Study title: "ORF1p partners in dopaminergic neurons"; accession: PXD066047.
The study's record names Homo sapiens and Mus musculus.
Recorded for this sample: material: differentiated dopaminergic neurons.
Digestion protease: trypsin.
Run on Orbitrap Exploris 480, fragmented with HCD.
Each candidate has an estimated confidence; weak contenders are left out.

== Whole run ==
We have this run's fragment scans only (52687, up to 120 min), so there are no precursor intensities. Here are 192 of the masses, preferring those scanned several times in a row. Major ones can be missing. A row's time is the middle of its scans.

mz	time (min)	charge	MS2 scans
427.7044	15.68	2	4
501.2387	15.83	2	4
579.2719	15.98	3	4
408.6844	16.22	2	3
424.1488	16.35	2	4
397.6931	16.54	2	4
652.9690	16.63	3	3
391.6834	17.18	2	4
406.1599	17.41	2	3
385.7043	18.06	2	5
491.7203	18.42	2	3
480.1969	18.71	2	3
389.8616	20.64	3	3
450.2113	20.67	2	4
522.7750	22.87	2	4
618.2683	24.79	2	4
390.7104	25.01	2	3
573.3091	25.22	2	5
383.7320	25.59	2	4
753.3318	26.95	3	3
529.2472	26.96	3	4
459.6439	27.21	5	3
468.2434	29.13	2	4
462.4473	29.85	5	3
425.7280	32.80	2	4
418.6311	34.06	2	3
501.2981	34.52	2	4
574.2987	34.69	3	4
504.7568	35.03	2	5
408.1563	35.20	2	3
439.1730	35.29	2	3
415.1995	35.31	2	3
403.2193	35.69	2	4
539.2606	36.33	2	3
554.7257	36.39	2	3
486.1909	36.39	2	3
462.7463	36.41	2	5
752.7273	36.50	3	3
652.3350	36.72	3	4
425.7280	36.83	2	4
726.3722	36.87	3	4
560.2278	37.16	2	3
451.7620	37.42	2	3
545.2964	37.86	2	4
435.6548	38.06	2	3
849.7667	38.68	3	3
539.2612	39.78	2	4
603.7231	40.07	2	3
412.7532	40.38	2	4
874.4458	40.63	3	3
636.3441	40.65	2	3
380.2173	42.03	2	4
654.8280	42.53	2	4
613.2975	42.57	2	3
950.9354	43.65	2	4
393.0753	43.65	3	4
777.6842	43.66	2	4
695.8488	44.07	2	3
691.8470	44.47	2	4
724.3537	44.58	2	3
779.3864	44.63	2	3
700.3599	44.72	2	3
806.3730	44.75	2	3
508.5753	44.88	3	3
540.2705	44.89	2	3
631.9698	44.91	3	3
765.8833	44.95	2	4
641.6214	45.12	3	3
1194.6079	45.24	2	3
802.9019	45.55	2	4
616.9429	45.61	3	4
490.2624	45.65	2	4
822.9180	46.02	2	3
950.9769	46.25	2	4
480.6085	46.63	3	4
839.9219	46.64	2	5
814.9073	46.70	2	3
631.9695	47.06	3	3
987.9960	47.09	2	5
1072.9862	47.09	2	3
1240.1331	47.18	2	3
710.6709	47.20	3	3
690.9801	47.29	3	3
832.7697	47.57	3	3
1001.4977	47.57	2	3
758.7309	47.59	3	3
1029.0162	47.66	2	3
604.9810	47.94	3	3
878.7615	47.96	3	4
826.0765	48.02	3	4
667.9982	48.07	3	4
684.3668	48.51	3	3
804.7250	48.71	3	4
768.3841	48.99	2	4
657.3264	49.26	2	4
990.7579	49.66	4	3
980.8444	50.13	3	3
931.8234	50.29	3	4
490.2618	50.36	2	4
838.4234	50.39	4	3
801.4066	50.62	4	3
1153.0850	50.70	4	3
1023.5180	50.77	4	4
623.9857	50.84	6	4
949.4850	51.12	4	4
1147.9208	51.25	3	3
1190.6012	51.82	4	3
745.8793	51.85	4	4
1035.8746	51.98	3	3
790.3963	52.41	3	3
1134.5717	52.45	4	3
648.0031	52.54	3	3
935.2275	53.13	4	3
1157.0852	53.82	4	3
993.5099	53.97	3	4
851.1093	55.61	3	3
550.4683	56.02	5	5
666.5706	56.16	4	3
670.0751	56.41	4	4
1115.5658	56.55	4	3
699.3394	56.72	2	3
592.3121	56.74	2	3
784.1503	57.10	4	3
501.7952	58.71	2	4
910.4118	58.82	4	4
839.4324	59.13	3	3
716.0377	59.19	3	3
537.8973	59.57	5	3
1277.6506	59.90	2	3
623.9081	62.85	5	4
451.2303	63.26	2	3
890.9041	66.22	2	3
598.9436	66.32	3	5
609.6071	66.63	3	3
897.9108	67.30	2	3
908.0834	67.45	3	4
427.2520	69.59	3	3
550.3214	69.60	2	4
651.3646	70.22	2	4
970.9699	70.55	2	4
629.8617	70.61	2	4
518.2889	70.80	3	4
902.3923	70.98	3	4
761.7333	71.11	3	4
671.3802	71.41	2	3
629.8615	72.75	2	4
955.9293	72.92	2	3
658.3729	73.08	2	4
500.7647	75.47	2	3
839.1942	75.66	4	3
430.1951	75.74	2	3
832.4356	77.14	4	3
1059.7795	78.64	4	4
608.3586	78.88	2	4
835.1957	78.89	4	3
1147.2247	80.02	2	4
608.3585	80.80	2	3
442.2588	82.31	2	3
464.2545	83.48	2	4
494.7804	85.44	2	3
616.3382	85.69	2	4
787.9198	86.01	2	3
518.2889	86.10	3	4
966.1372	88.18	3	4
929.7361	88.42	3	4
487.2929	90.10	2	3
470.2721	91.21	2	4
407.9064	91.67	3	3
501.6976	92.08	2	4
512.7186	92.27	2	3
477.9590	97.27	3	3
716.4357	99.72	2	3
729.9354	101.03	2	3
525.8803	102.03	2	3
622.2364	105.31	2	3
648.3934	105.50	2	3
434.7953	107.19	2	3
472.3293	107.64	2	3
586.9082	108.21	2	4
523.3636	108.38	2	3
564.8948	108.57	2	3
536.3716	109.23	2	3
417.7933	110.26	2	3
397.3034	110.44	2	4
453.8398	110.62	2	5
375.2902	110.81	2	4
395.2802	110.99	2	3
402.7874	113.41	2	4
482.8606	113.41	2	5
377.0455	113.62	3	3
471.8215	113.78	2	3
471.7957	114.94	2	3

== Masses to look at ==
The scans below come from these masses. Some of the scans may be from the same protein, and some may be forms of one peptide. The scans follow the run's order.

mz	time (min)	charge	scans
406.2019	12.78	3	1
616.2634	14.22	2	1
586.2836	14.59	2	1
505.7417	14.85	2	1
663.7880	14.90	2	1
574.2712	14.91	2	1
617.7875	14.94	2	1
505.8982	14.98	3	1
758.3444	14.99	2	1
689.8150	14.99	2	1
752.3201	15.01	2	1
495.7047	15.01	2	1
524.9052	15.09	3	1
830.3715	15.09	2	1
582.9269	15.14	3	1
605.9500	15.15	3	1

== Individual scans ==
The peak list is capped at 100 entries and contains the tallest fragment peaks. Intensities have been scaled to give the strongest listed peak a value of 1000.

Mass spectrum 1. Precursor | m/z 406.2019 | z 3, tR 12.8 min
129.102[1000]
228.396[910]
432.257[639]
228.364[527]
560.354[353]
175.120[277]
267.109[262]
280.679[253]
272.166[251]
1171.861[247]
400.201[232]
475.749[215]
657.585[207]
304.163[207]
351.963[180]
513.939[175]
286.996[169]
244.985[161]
First choice: HESSSEKKER (confidence 99%)
Source protein: Filaggrin (FLG, P20930), a common contaminant
Assigned peaks:
ion	m/z
y1	175.120
y2	304.163
y3	432.257
y4	560.354
y4 2+	280.679
y8 2+	475.749
b2	267.109
y4-NH3 2+	272.166
p-H2O 3+	400.201

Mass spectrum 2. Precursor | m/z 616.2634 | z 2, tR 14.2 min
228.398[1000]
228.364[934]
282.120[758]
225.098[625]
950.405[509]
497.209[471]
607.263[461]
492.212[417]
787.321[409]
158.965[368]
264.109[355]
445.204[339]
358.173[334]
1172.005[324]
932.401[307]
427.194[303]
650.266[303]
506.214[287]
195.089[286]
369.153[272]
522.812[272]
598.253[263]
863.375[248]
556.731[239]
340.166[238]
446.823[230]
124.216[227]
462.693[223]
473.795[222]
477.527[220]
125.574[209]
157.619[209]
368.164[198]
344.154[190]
First choice: SGHSGSHHSHTT (confidence 99%)
Source protein: Filaggrin (FLG, P20930), a common contaminant
Assigned peaks:
ion	m/z
y3	358.173
y4	445.204
y8	863.375
y9	950.405
b3	282.120
b4	369.153
b7	650.266
b8	787.321
b10 2+	506.214
b11 2+	556.731
y3-H2O	340.166
y4-H2O	427.194
y9-H2O	932.401
b3-H2O	264.109
b10-H2O 2+	497.209
p-H2O 2+	607.263
internal-GH	195.089
internal-HS	225.098

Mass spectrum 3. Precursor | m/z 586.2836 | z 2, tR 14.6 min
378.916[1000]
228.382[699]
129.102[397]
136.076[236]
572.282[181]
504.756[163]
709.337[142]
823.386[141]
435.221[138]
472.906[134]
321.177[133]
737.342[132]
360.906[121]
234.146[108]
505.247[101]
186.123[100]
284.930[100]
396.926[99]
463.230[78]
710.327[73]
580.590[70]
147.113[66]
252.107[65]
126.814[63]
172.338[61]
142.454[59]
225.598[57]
First choice: YGKNHHNSSK (confidence 99%)
Source protein: Filaggrin (FLG, P20930), a common contaminant
Assigned peaks:
ion	m/z
y1	147.113
y2	234.146
y3	321.177
y4	435.221
y5	572.282
y6	709.337
y7	823.386
y9 2+	504.756
b4	463.230
b6	737.342
y1-H2O	129.102
immonium Y	136.076

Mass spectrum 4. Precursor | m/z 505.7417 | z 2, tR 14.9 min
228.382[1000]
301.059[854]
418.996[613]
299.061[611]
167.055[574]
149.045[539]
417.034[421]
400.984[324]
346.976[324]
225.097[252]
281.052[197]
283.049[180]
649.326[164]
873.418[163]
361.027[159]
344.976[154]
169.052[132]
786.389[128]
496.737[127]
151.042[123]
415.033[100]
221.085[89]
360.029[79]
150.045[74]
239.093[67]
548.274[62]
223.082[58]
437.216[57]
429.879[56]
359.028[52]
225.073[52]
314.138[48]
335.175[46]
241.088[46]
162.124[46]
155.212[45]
First choice: HSHTTSQGR (confidence 85%) or anything else (confidence 15%)
Source protein: Filaggrin (FLG, P20930), a common contaminant
Assigned peaks:
ion	m/z
y5	548.274
y6	649.326
y7	786.389
y8	873.418
y8 2+	437.216
b2	225.097
p-H2O 2+	496.737

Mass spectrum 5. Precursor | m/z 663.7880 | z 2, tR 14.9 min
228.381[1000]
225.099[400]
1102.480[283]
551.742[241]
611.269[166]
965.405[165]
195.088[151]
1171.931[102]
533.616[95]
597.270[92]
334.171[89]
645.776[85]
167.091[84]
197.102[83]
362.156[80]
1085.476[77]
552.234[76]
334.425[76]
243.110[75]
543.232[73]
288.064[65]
First choice: SHHEDRAGHGHS (confidence 85%) or anything else (confidence 15%)
Source protein: Filaggrin (FLG, P20930), a common contaminant
Assigned peaks:
ion	m/z
y2	243.110
y10	1102.480
y10 2+	551.742
b2	225.099
b3	362.156
b11 2+	611.269
y10-NH3 2+	543.232
a2	197.102
internal-GH-CO	167.091
internal-GH	195.088

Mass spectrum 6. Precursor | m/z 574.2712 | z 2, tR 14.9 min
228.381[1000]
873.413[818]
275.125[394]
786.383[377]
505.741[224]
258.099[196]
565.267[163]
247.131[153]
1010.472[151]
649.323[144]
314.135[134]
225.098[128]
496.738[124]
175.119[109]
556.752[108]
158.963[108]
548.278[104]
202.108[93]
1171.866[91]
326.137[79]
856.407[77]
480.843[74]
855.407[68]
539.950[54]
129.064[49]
Compared with scan 4, the neutral mass is about 137.06 Da heavier. The peaks in common include scan 4's y5, y6, y7 and y8. Moved by the same mass, divided by the ion's charge: that scan's y8 2+ to 505.741 (y9 2+ here).
First choice: HHSHTTSQGR (confidence 99%)
Source protein: Filaggrin (FLG, P20930), a common contaminant
Assigned peaks:
ion	m/z
y1	175.119
y5	548.278
y6	649.323
y7	786.383
y8	873.413
y9	1010.472
y9 2+	505.741
b2	275.125
y8-H2O	855.407
y9-H2O 2+	496.738
a2	247.131
p-H2O 2+	565.267
internal-HS	225.098

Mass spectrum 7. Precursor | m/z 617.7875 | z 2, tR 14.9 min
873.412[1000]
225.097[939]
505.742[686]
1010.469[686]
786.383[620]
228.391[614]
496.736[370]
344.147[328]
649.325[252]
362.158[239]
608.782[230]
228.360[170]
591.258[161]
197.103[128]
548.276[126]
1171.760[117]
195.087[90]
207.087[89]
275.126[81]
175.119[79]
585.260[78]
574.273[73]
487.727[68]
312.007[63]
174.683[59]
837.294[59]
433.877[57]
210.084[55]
Against scan 6, this peptide measures about 87.03 Da heavier. Recurring here: scan 6's y1, y5, y6, y7, y8, y9 and y9 2+. Moved by the same mass: that scan's b2 to 362.158 (b3 here).
First choice: SHHSHTTSQGR (confidence 99%)
Source protein: Filaggrin (FLG, P20930), a common contaminant
Assigned peaks:
ion	m/z
y1	175.119
y5	548.276
y6	649.325
y7	786.383
y8	873.412
y9	1010.469
y9 2+	505.742
y10 2+	574.273
b2	225.097
b3	362.158
b6 2+	344.147
y9-H2O 2+	496.736
b2-H2O	207.087
a2	197.103
p-H2O 2+	608.782
internal-HH	275.126

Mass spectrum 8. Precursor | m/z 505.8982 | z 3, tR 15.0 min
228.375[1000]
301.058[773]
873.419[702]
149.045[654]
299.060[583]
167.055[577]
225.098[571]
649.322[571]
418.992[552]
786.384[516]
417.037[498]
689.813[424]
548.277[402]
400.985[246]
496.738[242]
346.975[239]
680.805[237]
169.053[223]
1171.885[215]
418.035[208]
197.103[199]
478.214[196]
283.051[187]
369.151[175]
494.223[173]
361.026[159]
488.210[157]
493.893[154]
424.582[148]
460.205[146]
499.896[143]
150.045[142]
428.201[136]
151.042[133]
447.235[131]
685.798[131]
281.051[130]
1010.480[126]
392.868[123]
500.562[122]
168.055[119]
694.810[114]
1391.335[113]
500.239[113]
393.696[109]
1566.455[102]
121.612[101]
Relative to scan 7, the neutral mass is about 281.11 Da heavier. Recurring here: that scan's y5, y6, y7, y8 and y9.
First choice: HSGSHHSHTTSQGR (confidence 99%)
Source protein: Filaggrin (FLG, P20930), a common contaminant
Assigned peaks:
ion	m/z
y4	447.235
y5	548.277
y6	649.322
y7	786.384
y7 2+	393.696
y8	873.419
y9	1010.480
y13 2+	689.813
b2	225.098
b4	369.151
y9-H2O 2+	496.738
y13-H2O 2+	680.805
a2	197.103
p-H2O 3+	499.896

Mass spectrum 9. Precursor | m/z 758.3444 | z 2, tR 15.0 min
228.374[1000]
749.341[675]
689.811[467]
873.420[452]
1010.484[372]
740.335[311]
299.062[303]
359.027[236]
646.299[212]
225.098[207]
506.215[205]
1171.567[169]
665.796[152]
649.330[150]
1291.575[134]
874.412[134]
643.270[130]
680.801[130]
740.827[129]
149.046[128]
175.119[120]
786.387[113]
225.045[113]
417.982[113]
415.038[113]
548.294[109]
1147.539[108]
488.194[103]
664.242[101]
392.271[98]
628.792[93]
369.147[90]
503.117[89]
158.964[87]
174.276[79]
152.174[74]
Same neutral mass as scan 8, at another charge and at about the same time. The peaks in common include that scan's b2, b4, y6, y7, y8, y9 and y13 2+.
First choice: HSGSHHSHTTSQGR (confidence 99%)
Source protein: Filaggrin (FLG, P20930), a common contaminant
Assigned peaks:
ion	m/z
y1	175.119
y6	649.330
y7	786.387
y8	873.420
y9	1010.484
y10	1147.539
y12	1291.575
y12 2+	646.299
y13 2+	689.811
b2	225.098
b4	369.147
b5	506.215
b6	643.270
y13-H2O 2+	680.801
b5-H2O	488.194
p-H2O 2+	749.341

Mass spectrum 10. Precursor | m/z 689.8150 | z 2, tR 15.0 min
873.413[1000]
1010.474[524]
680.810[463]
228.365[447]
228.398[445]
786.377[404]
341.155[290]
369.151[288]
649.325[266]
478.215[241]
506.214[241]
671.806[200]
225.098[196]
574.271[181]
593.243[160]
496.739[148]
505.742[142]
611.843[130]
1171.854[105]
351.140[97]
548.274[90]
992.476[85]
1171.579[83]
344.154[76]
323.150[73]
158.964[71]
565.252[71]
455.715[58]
Compared with scan 8, the neutral mass is about 137.06 Da lighter. Recurring here: that scan's y5, y6, y7, y8 and y9.
First choice: SGSHHSHTTSQGR (confidence 99%)
Source protein: Filaggrin (FLG, P20930), a common contaminant
Assigned peaks:
ion	m/z
y5	548.274
y6	649.325
y7	786.377
y8	873.413
y9	1010.474
y9 2+	505.742
y10 2+	574.271
b4	369.151
b5	506.214
b6	593.243
y9-H2O	992.476
y9-H2O 2+	496.739
b4-H2O	351.140
a4	341.155
a5	478.215
p-H2O 2+	680.810
internal-SH	225.098

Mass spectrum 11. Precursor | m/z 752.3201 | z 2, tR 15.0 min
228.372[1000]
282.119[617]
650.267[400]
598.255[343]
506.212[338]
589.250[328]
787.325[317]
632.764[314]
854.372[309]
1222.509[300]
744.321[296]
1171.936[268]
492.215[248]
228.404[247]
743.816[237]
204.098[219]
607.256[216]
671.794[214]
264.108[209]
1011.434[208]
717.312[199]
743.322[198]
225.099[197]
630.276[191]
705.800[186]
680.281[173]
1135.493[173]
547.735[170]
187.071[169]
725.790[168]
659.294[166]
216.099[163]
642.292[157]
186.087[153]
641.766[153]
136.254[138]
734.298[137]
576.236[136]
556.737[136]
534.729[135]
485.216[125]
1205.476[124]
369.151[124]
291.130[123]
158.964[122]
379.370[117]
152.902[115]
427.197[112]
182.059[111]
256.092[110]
Compared with scan 2, this peptide measures about 272.11 Da heavier. The peaks in common include scan 2's b3, b4, b7, b8, b10 2+ and b11 2+. Moved by the same mass: that scan's y3 to 630.276 (y6 here), y4 to 717.312 (y7 here), y8 to 1135.493 (y11 here), y9 to 1222.509 (y12 here).
First choice: SGHSGSHHSHTTSQG (confidence 99%)
Source protein: Filaggrin (FLG, P20930), a common contaminant
Assigned peaks:
ion	m/z
y2	204.098
y3	291.130
y6	630.276
y7	717.312
y8	854.372
y11	1135.493
y12	1222.509
y13 2+	680.281
b3	282.119
b4	369.151
b7	650.267
b8	787.325
b10	1011.434
b10 2+	506.212
b11 2+	556.737
b12 2+	607.256
y2-H2O	186.087
y2-NH3	187.071
y12-NH3	1205.476
b3-H2O	264.108
b11-H2O 2+	547.735
b12-H2O 2+	598.255
b13-H2O 2+	641.766
b14-H2O 2+	705.800
p-H2O 2+	743.322
p-NH3 2+	743.816
internal-SQ	216.099
internal-HS	225.099
p-NH3 2+ M+1	744.321

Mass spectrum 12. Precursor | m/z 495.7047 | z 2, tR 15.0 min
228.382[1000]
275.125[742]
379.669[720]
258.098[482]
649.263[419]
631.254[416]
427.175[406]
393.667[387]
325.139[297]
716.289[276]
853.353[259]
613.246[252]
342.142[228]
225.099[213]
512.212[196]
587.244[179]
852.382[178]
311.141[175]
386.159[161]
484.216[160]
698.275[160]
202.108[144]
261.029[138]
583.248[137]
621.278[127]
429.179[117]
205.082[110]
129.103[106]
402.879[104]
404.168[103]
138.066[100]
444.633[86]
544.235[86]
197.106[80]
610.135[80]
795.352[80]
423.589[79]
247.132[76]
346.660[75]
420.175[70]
First choice: HHEASSHAD (confidence 99%)
Source protein: Filaggrin (FLG, P20930), a common contaminant
Assigned peaks:
ion	m/z
y2	205.082
y3	342.142
y4	429.179
y6	587.244
y7	716.289
y8	853.353
y8 2+	427.175
b2	275.125
b3	404.168
b6	649.263
b6 2+	325.139
b7 2+	393.667
y7-H2O	698.275
b3-H2O	386.159
b5-H2O	544.235
b6-H2O	631.254
b8-H2O 2+	420.175
a2	247.132
a6	621.278
internal-SH-CO	197.106
internal-SH	225.099

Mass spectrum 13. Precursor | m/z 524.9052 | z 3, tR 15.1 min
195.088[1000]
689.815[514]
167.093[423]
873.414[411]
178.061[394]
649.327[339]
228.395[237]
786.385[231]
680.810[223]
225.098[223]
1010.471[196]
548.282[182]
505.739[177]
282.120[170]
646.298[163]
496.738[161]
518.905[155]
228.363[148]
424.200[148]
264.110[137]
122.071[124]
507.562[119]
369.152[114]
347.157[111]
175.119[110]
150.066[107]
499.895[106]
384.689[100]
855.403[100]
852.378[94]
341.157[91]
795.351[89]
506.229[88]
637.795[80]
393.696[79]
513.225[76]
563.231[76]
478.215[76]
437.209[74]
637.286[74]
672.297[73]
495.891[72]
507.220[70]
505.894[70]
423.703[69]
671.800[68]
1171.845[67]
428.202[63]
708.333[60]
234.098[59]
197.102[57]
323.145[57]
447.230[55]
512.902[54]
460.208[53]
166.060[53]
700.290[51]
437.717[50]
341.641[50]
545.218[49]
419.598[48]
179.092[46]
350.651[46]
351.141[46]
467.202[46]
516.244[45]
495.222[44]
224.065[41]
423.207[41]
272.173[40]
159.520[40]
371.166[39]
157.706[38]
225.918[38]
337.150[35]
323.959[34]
Compared with scan 9, the neutral mass is about 57.02 Da heavier. Recurring here: that scan's y1, y6, y7, y8, y9, y12 2+ and y13 2+. Shifted by that mass: scan 9's b2 to 282.120 (b3 here), b5 to 563.231 (b6 here), b6 to 700.290 (b7 here).
First choice: GHSGSHHSHTTSQGR (confidence 99%)
Source protein: Filaggrin (FLG, P20930), a common contaminant
Assigned peaks:
ion	m/z
y1	175.119
y4	447.230
y5	548.282
y6	649.327
y7	786.385
y7 2+	393.696
y8	873.414
y8 2+	437.209
y9	1010.471
y9 2+	505.739
y12 2+	646.298
y13 2+	689.815
y13 3+	460.208
y14 3+	505.894
b2	195.088
b3	282.120
b6	563.231
b7	700.290
b7 2+	350.651
b10 2+	513.225
y7-H2O 2+	384.689
y8-H2O	855.403
y8-H2O 2+	428.202
y9-H2O 2+	496.738
y12-H2O 2+	637.286
y13-H2O 2+	680.810
b3-H2O	264.110
b6-H2O	545.218
b7-H2O 2+	341.641
a2	167.093
a7	672.297
p-H2O 3+	518.905
internal-HS-CO	197.102
internal-HS	225.098
internal-HSGS	369.152
y14 3+ M+1	506.229

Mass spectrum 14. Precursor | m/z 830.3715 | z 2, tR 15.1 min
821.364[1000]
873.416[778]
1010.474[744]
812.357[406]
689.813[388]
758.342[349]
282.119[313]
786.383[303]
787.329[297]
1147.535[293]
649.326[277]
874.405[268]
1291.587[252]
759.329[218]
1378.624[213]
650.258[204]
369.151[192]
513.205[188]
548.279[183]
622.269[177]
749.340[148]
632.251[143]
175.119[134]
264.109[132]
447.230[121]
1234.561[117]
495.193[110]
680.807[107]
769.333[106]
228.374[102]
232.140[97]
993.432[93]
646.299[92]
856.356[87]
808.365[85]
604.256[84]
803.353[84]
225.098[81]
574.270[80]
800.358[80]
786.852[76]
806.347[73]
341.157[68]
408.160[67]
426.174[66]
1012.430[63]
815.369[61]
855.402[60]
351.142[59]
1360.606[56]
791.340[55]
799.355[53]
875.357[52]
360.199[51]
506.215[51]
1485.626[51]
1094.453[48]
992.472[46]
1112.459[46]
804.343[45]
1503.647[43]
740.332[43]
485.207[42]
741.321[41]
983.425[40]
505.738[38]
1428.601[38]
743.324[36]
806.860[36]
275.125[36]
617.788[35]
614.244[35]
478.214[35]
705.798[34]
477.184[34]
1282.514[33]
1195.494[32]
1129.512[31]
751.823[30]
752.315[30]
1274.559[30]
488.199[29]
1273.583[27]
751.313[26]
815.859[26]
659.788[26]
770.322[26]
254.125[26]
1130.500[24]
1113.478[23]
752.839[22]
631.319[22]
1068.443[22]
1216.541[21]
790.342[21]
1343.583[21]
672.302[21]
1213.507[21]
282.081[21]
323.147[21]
Compared with scan 13, the neutral mass is about 87.03 Da heavier. Shared peaks include scan 13's y5, y6, y7, y8, y9, y9 2+, y12 2+ and y13 2+. Moved by the same mass: that scan's b2 to 282.119 (b3 here), b3 to 369.151 (b4 here), b6 to 650.258 (b7 here), b7 to 787.329 (b8 here).
First choice: SGHSGSHHSHTTSQGR (confidence 99%)
Source protein: Filaggrin (FLG, P20930), a common contaminant
Assigned peaks:
ion	m/z
y1	175.119
y2	232.140
y3	360.199
y4	447.230
y5	548.279
y6	649.326
y7	786.383
y8	873.416
y9	1010.474
y9 2+	505.738
y10	1147.535
y10 2+	574.270
y11	1234.561
y11 2+	617.788
y12	1291.587
y12 2+	646.299
y13	1378.624
y13 2+	689.813
y14 2+	758.342
y15 2+	786.852
b3	282.119
b4	369.151
b5	426.174
b6	513.205
b7	650.258
b8	787.329
b10 2+	506.215
b11	1112.459
b12	1213.507
b14	1428.601
b15	1485.626
y6-H2O	631.319
y8-H2O	855.402
y9-H2O	992.472
y10-NH3	1130.500
y12-H2O	1273.583
y12-NH3	1274.559
y13-H2O	1360.606
y13-H2O 2+	680.807
y14-H2O 2+	749.340
b3-H2O	264.109
b4-H2O	351.142
b5-H2O	408.160
b6-H2O	495.193
b7-H2O	632.251
b11-H2O	1094.453
b12-H2O	1195.494
b14-H2O 2+	705.798
a3	254.125
a4	341.157
a6	485.207
a7	622.269
a8	759.329
p-H2O 2+	821.364
internal-HS	225.098
internal-HH	275.125

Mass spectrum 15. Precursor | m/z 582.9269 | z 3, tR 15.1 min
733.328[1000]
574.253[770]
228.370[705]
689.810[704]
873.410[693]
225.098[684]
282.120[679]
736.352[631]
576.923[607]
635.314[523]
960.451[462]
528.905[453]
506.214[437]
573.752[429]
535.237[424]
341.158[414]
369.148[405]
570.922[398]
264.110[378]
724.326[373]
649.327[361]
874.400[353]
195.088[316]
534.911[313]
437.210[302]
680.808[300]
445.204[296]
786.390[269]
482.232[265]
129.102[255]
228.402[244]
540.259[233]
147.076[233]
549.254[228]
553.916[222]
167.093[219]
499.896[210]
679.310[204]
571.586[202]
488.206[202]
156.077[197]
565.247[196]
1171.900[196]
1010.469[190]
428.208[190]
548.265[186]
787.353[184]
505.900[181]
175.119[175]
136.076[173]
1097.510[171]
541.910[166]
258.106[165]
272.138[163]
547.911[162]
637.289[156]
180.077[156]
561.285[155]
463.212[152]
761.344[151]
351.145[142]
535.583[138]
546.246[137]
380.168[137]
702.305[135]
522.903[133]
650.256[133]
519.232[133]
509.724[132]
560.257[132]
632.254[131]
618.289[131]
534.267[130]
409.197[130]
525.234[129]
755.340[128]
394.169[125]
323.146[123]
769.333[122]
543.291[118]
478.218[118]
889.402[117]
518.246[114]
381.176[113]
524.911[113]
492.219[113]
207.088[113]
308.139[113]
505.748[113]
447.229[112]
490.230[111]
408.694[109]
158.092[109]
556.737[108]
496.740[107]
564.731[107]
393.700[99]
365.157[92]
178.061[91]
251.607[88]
Relative to scan 14, the neutral mass is about 87.03 Da heavier. Shared peaks include that scan's b3, b4, b7 and b10 2+. Moved by the same mass: scan 14's y3 to 447.229 (y4 here), y4 to 534.267 (y5 here), y5 to 635.314 (y6 here), y6 to 736.352 (y7 here), y7 to 873.410 (y8 here).
First choice: SGHSGSHHSHTTSQGRS (confidence 99%)
Source protein: Filaggrin (FLG, P20930), a common contaminant
Assigned peaks:
ion	m/z
y4	447.229
y5	534.267
y6	635.314
y7	736.352
y8	873.410
y8 2+	437.210
y9	960.451
y10	1097.510
y10 2+	549.254
y13 2+	689.810
y14 2+	733.328
y15 3+	534.911
y16 3+	553.916
b3	282.120
b4	369.148
b7	650.256
b8 2+	394.169
b10 2+	506.214
b11 2+	556.737
y6-NH3	618.289
y8-H2O 2+	428.208
y10-H2O 2+	540.259
y13-H2O 2+	680.808
y14-H2O 2+	724.326
b3-H2O	264.110
b4-H2O	351.145
b7-H2O	632.254
a4	341.158
p-H2O 3+	576.923

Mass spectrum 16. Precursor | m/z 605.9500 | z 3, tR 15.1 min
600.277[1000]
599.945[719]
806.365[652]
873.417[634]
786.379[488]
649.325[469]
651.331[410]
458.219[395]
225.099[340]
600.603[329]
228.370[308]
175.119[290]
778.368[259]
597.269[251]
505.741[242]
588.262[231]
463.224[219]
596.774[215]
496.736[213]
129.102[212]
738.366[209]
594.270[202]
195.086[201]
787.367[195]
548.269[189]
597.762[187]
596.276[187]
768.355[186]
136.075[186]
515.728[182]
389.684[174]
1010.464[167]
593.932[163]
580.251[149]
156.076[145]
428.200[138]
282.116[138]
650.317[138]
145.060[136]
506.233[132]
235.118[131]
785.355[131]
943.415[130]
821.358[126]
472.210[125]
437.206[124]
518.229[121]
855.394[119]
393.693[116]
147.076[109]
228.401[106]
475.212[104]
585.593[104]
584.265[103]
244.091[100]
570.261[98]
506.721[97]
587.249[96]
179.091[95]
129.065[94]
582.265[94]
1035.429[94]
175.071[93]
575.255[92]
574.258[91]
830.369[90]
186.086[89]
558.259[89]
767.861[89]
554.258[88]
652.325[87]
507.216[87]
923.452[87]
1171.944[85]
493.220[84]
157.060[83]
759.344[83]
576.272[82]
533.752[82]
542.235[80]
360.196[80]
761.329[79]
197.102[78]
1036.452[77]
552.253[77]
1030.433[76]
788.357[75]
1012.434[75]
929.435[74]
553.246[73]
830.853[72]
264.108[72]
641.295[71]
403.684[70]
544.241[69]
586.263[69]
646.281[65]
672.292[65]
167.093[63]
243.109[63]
Compared with scan 14, the neutral mass is about 156.10 Da heavier. Shared peaks include that scan's y3, y5, y6, y7, y8, y9, y9 2+ and y10 2+. Shifted by that mass, divided by the ion's charge: that scan's b5 to 582.265 (b6 here), b7 to 806.365 (b8 here), b8 to 943.415 (b9 here), b10 2+ to 584.265 (b11 2+ here).
First choice: RSGHSGSHHSHTTSQGR (confidence 99%)
Source protein: Filaggrin (FLG, P20930), a common contaminant
Assigned peaks:
ion	m/z
y1	175.119
y3	360.196
y5	548.269
y6	649.325
y7	786.379
y7 2+	393.693
y8	873.417
y8 2+	437.206
y9	1010.464
y9 2+	505.741
y10 2+	574.258
y12 2+	646.281
y16 2+	830.369
b6	582.265
b8	806.365
b8 2+	403.684
b9	943.415
b9 2+	472.210
b10	1030.433
b10 2+	515.728
b11 2+	584.265
b16 2+	821.358
y7-H2O	768.355
y8-H2O	855.394
y8-H2O 2+	428.200
y9-H2O 2+	496.736
b8-H2O	788.357
b10-H2O	1012.434
b10-H2O 2+	506.721
b10-NH3 2+	507.216
b11-H2O 2+	575.255
a8	778.368
p-H2O 3+	599.945
p-NH3 3+	600.277
internal-SG	145.060
internal-GH-CO	167.093
internal-QG	186.086
internal-GH	195.086
internal-SGH-H2O	264.108
internal-SGH	282.116

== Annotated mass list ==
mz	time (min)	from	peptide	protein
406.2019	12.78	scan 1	HESSSEKKER	FLG, a contaminant
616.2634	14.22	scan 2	SGHSGSHHSHTT	FLG, a contaminant
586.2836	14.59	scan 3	YGKNHHNSSK	FLG, a contaminant
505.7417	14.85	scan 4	HSHTTSQGR	FLG, a contaminant
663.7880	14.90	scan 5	SHHEDRAGHGHS	FLG, a contaminant
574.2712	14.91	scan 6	HHSHTTSQGR	FLG, a contaminant
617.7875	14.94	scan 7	SHHSHTTSQGR	FLG, a contaminant
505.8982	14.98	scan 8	HSGSHHSHTTSQGR	FLG, a contaminant
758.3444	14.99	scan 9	HSGSHHSHTTSQGR	FLG, a contaminant
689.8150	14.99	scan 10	SGSHHSHTTSQGR	FLG, a contaminant
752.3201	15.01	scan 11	SGHSGSHHSHTTSQG	FLG, a contaminant
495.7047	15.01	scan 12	HHEASSHAD	FLG, a contaminant
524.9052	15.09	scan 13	GHSGSHHSHTTSQGR	FLG, a contaminant
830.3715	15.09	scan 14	SGHSGSHHSHTTSQGR	FLG, a contaminant
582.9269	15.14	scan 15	SGHSGSHHSHTTSQGRS	FLG, a contaminant
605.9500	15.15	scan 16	RSGHSGSHHSHTTSQGR	FLG, a contaminant

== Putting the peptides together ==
- Scans 1, 2, 3, 4, 5, 6, 7, 8, 9, 10, 11, 12, 13, 14, 15 and 16: 15 peptides of Filaggrin (FLG, P20930), a common contaminant. These scans cover residues 152-161, 173-182, 538-555, 662-673 and 913-921 of its 4061 residues.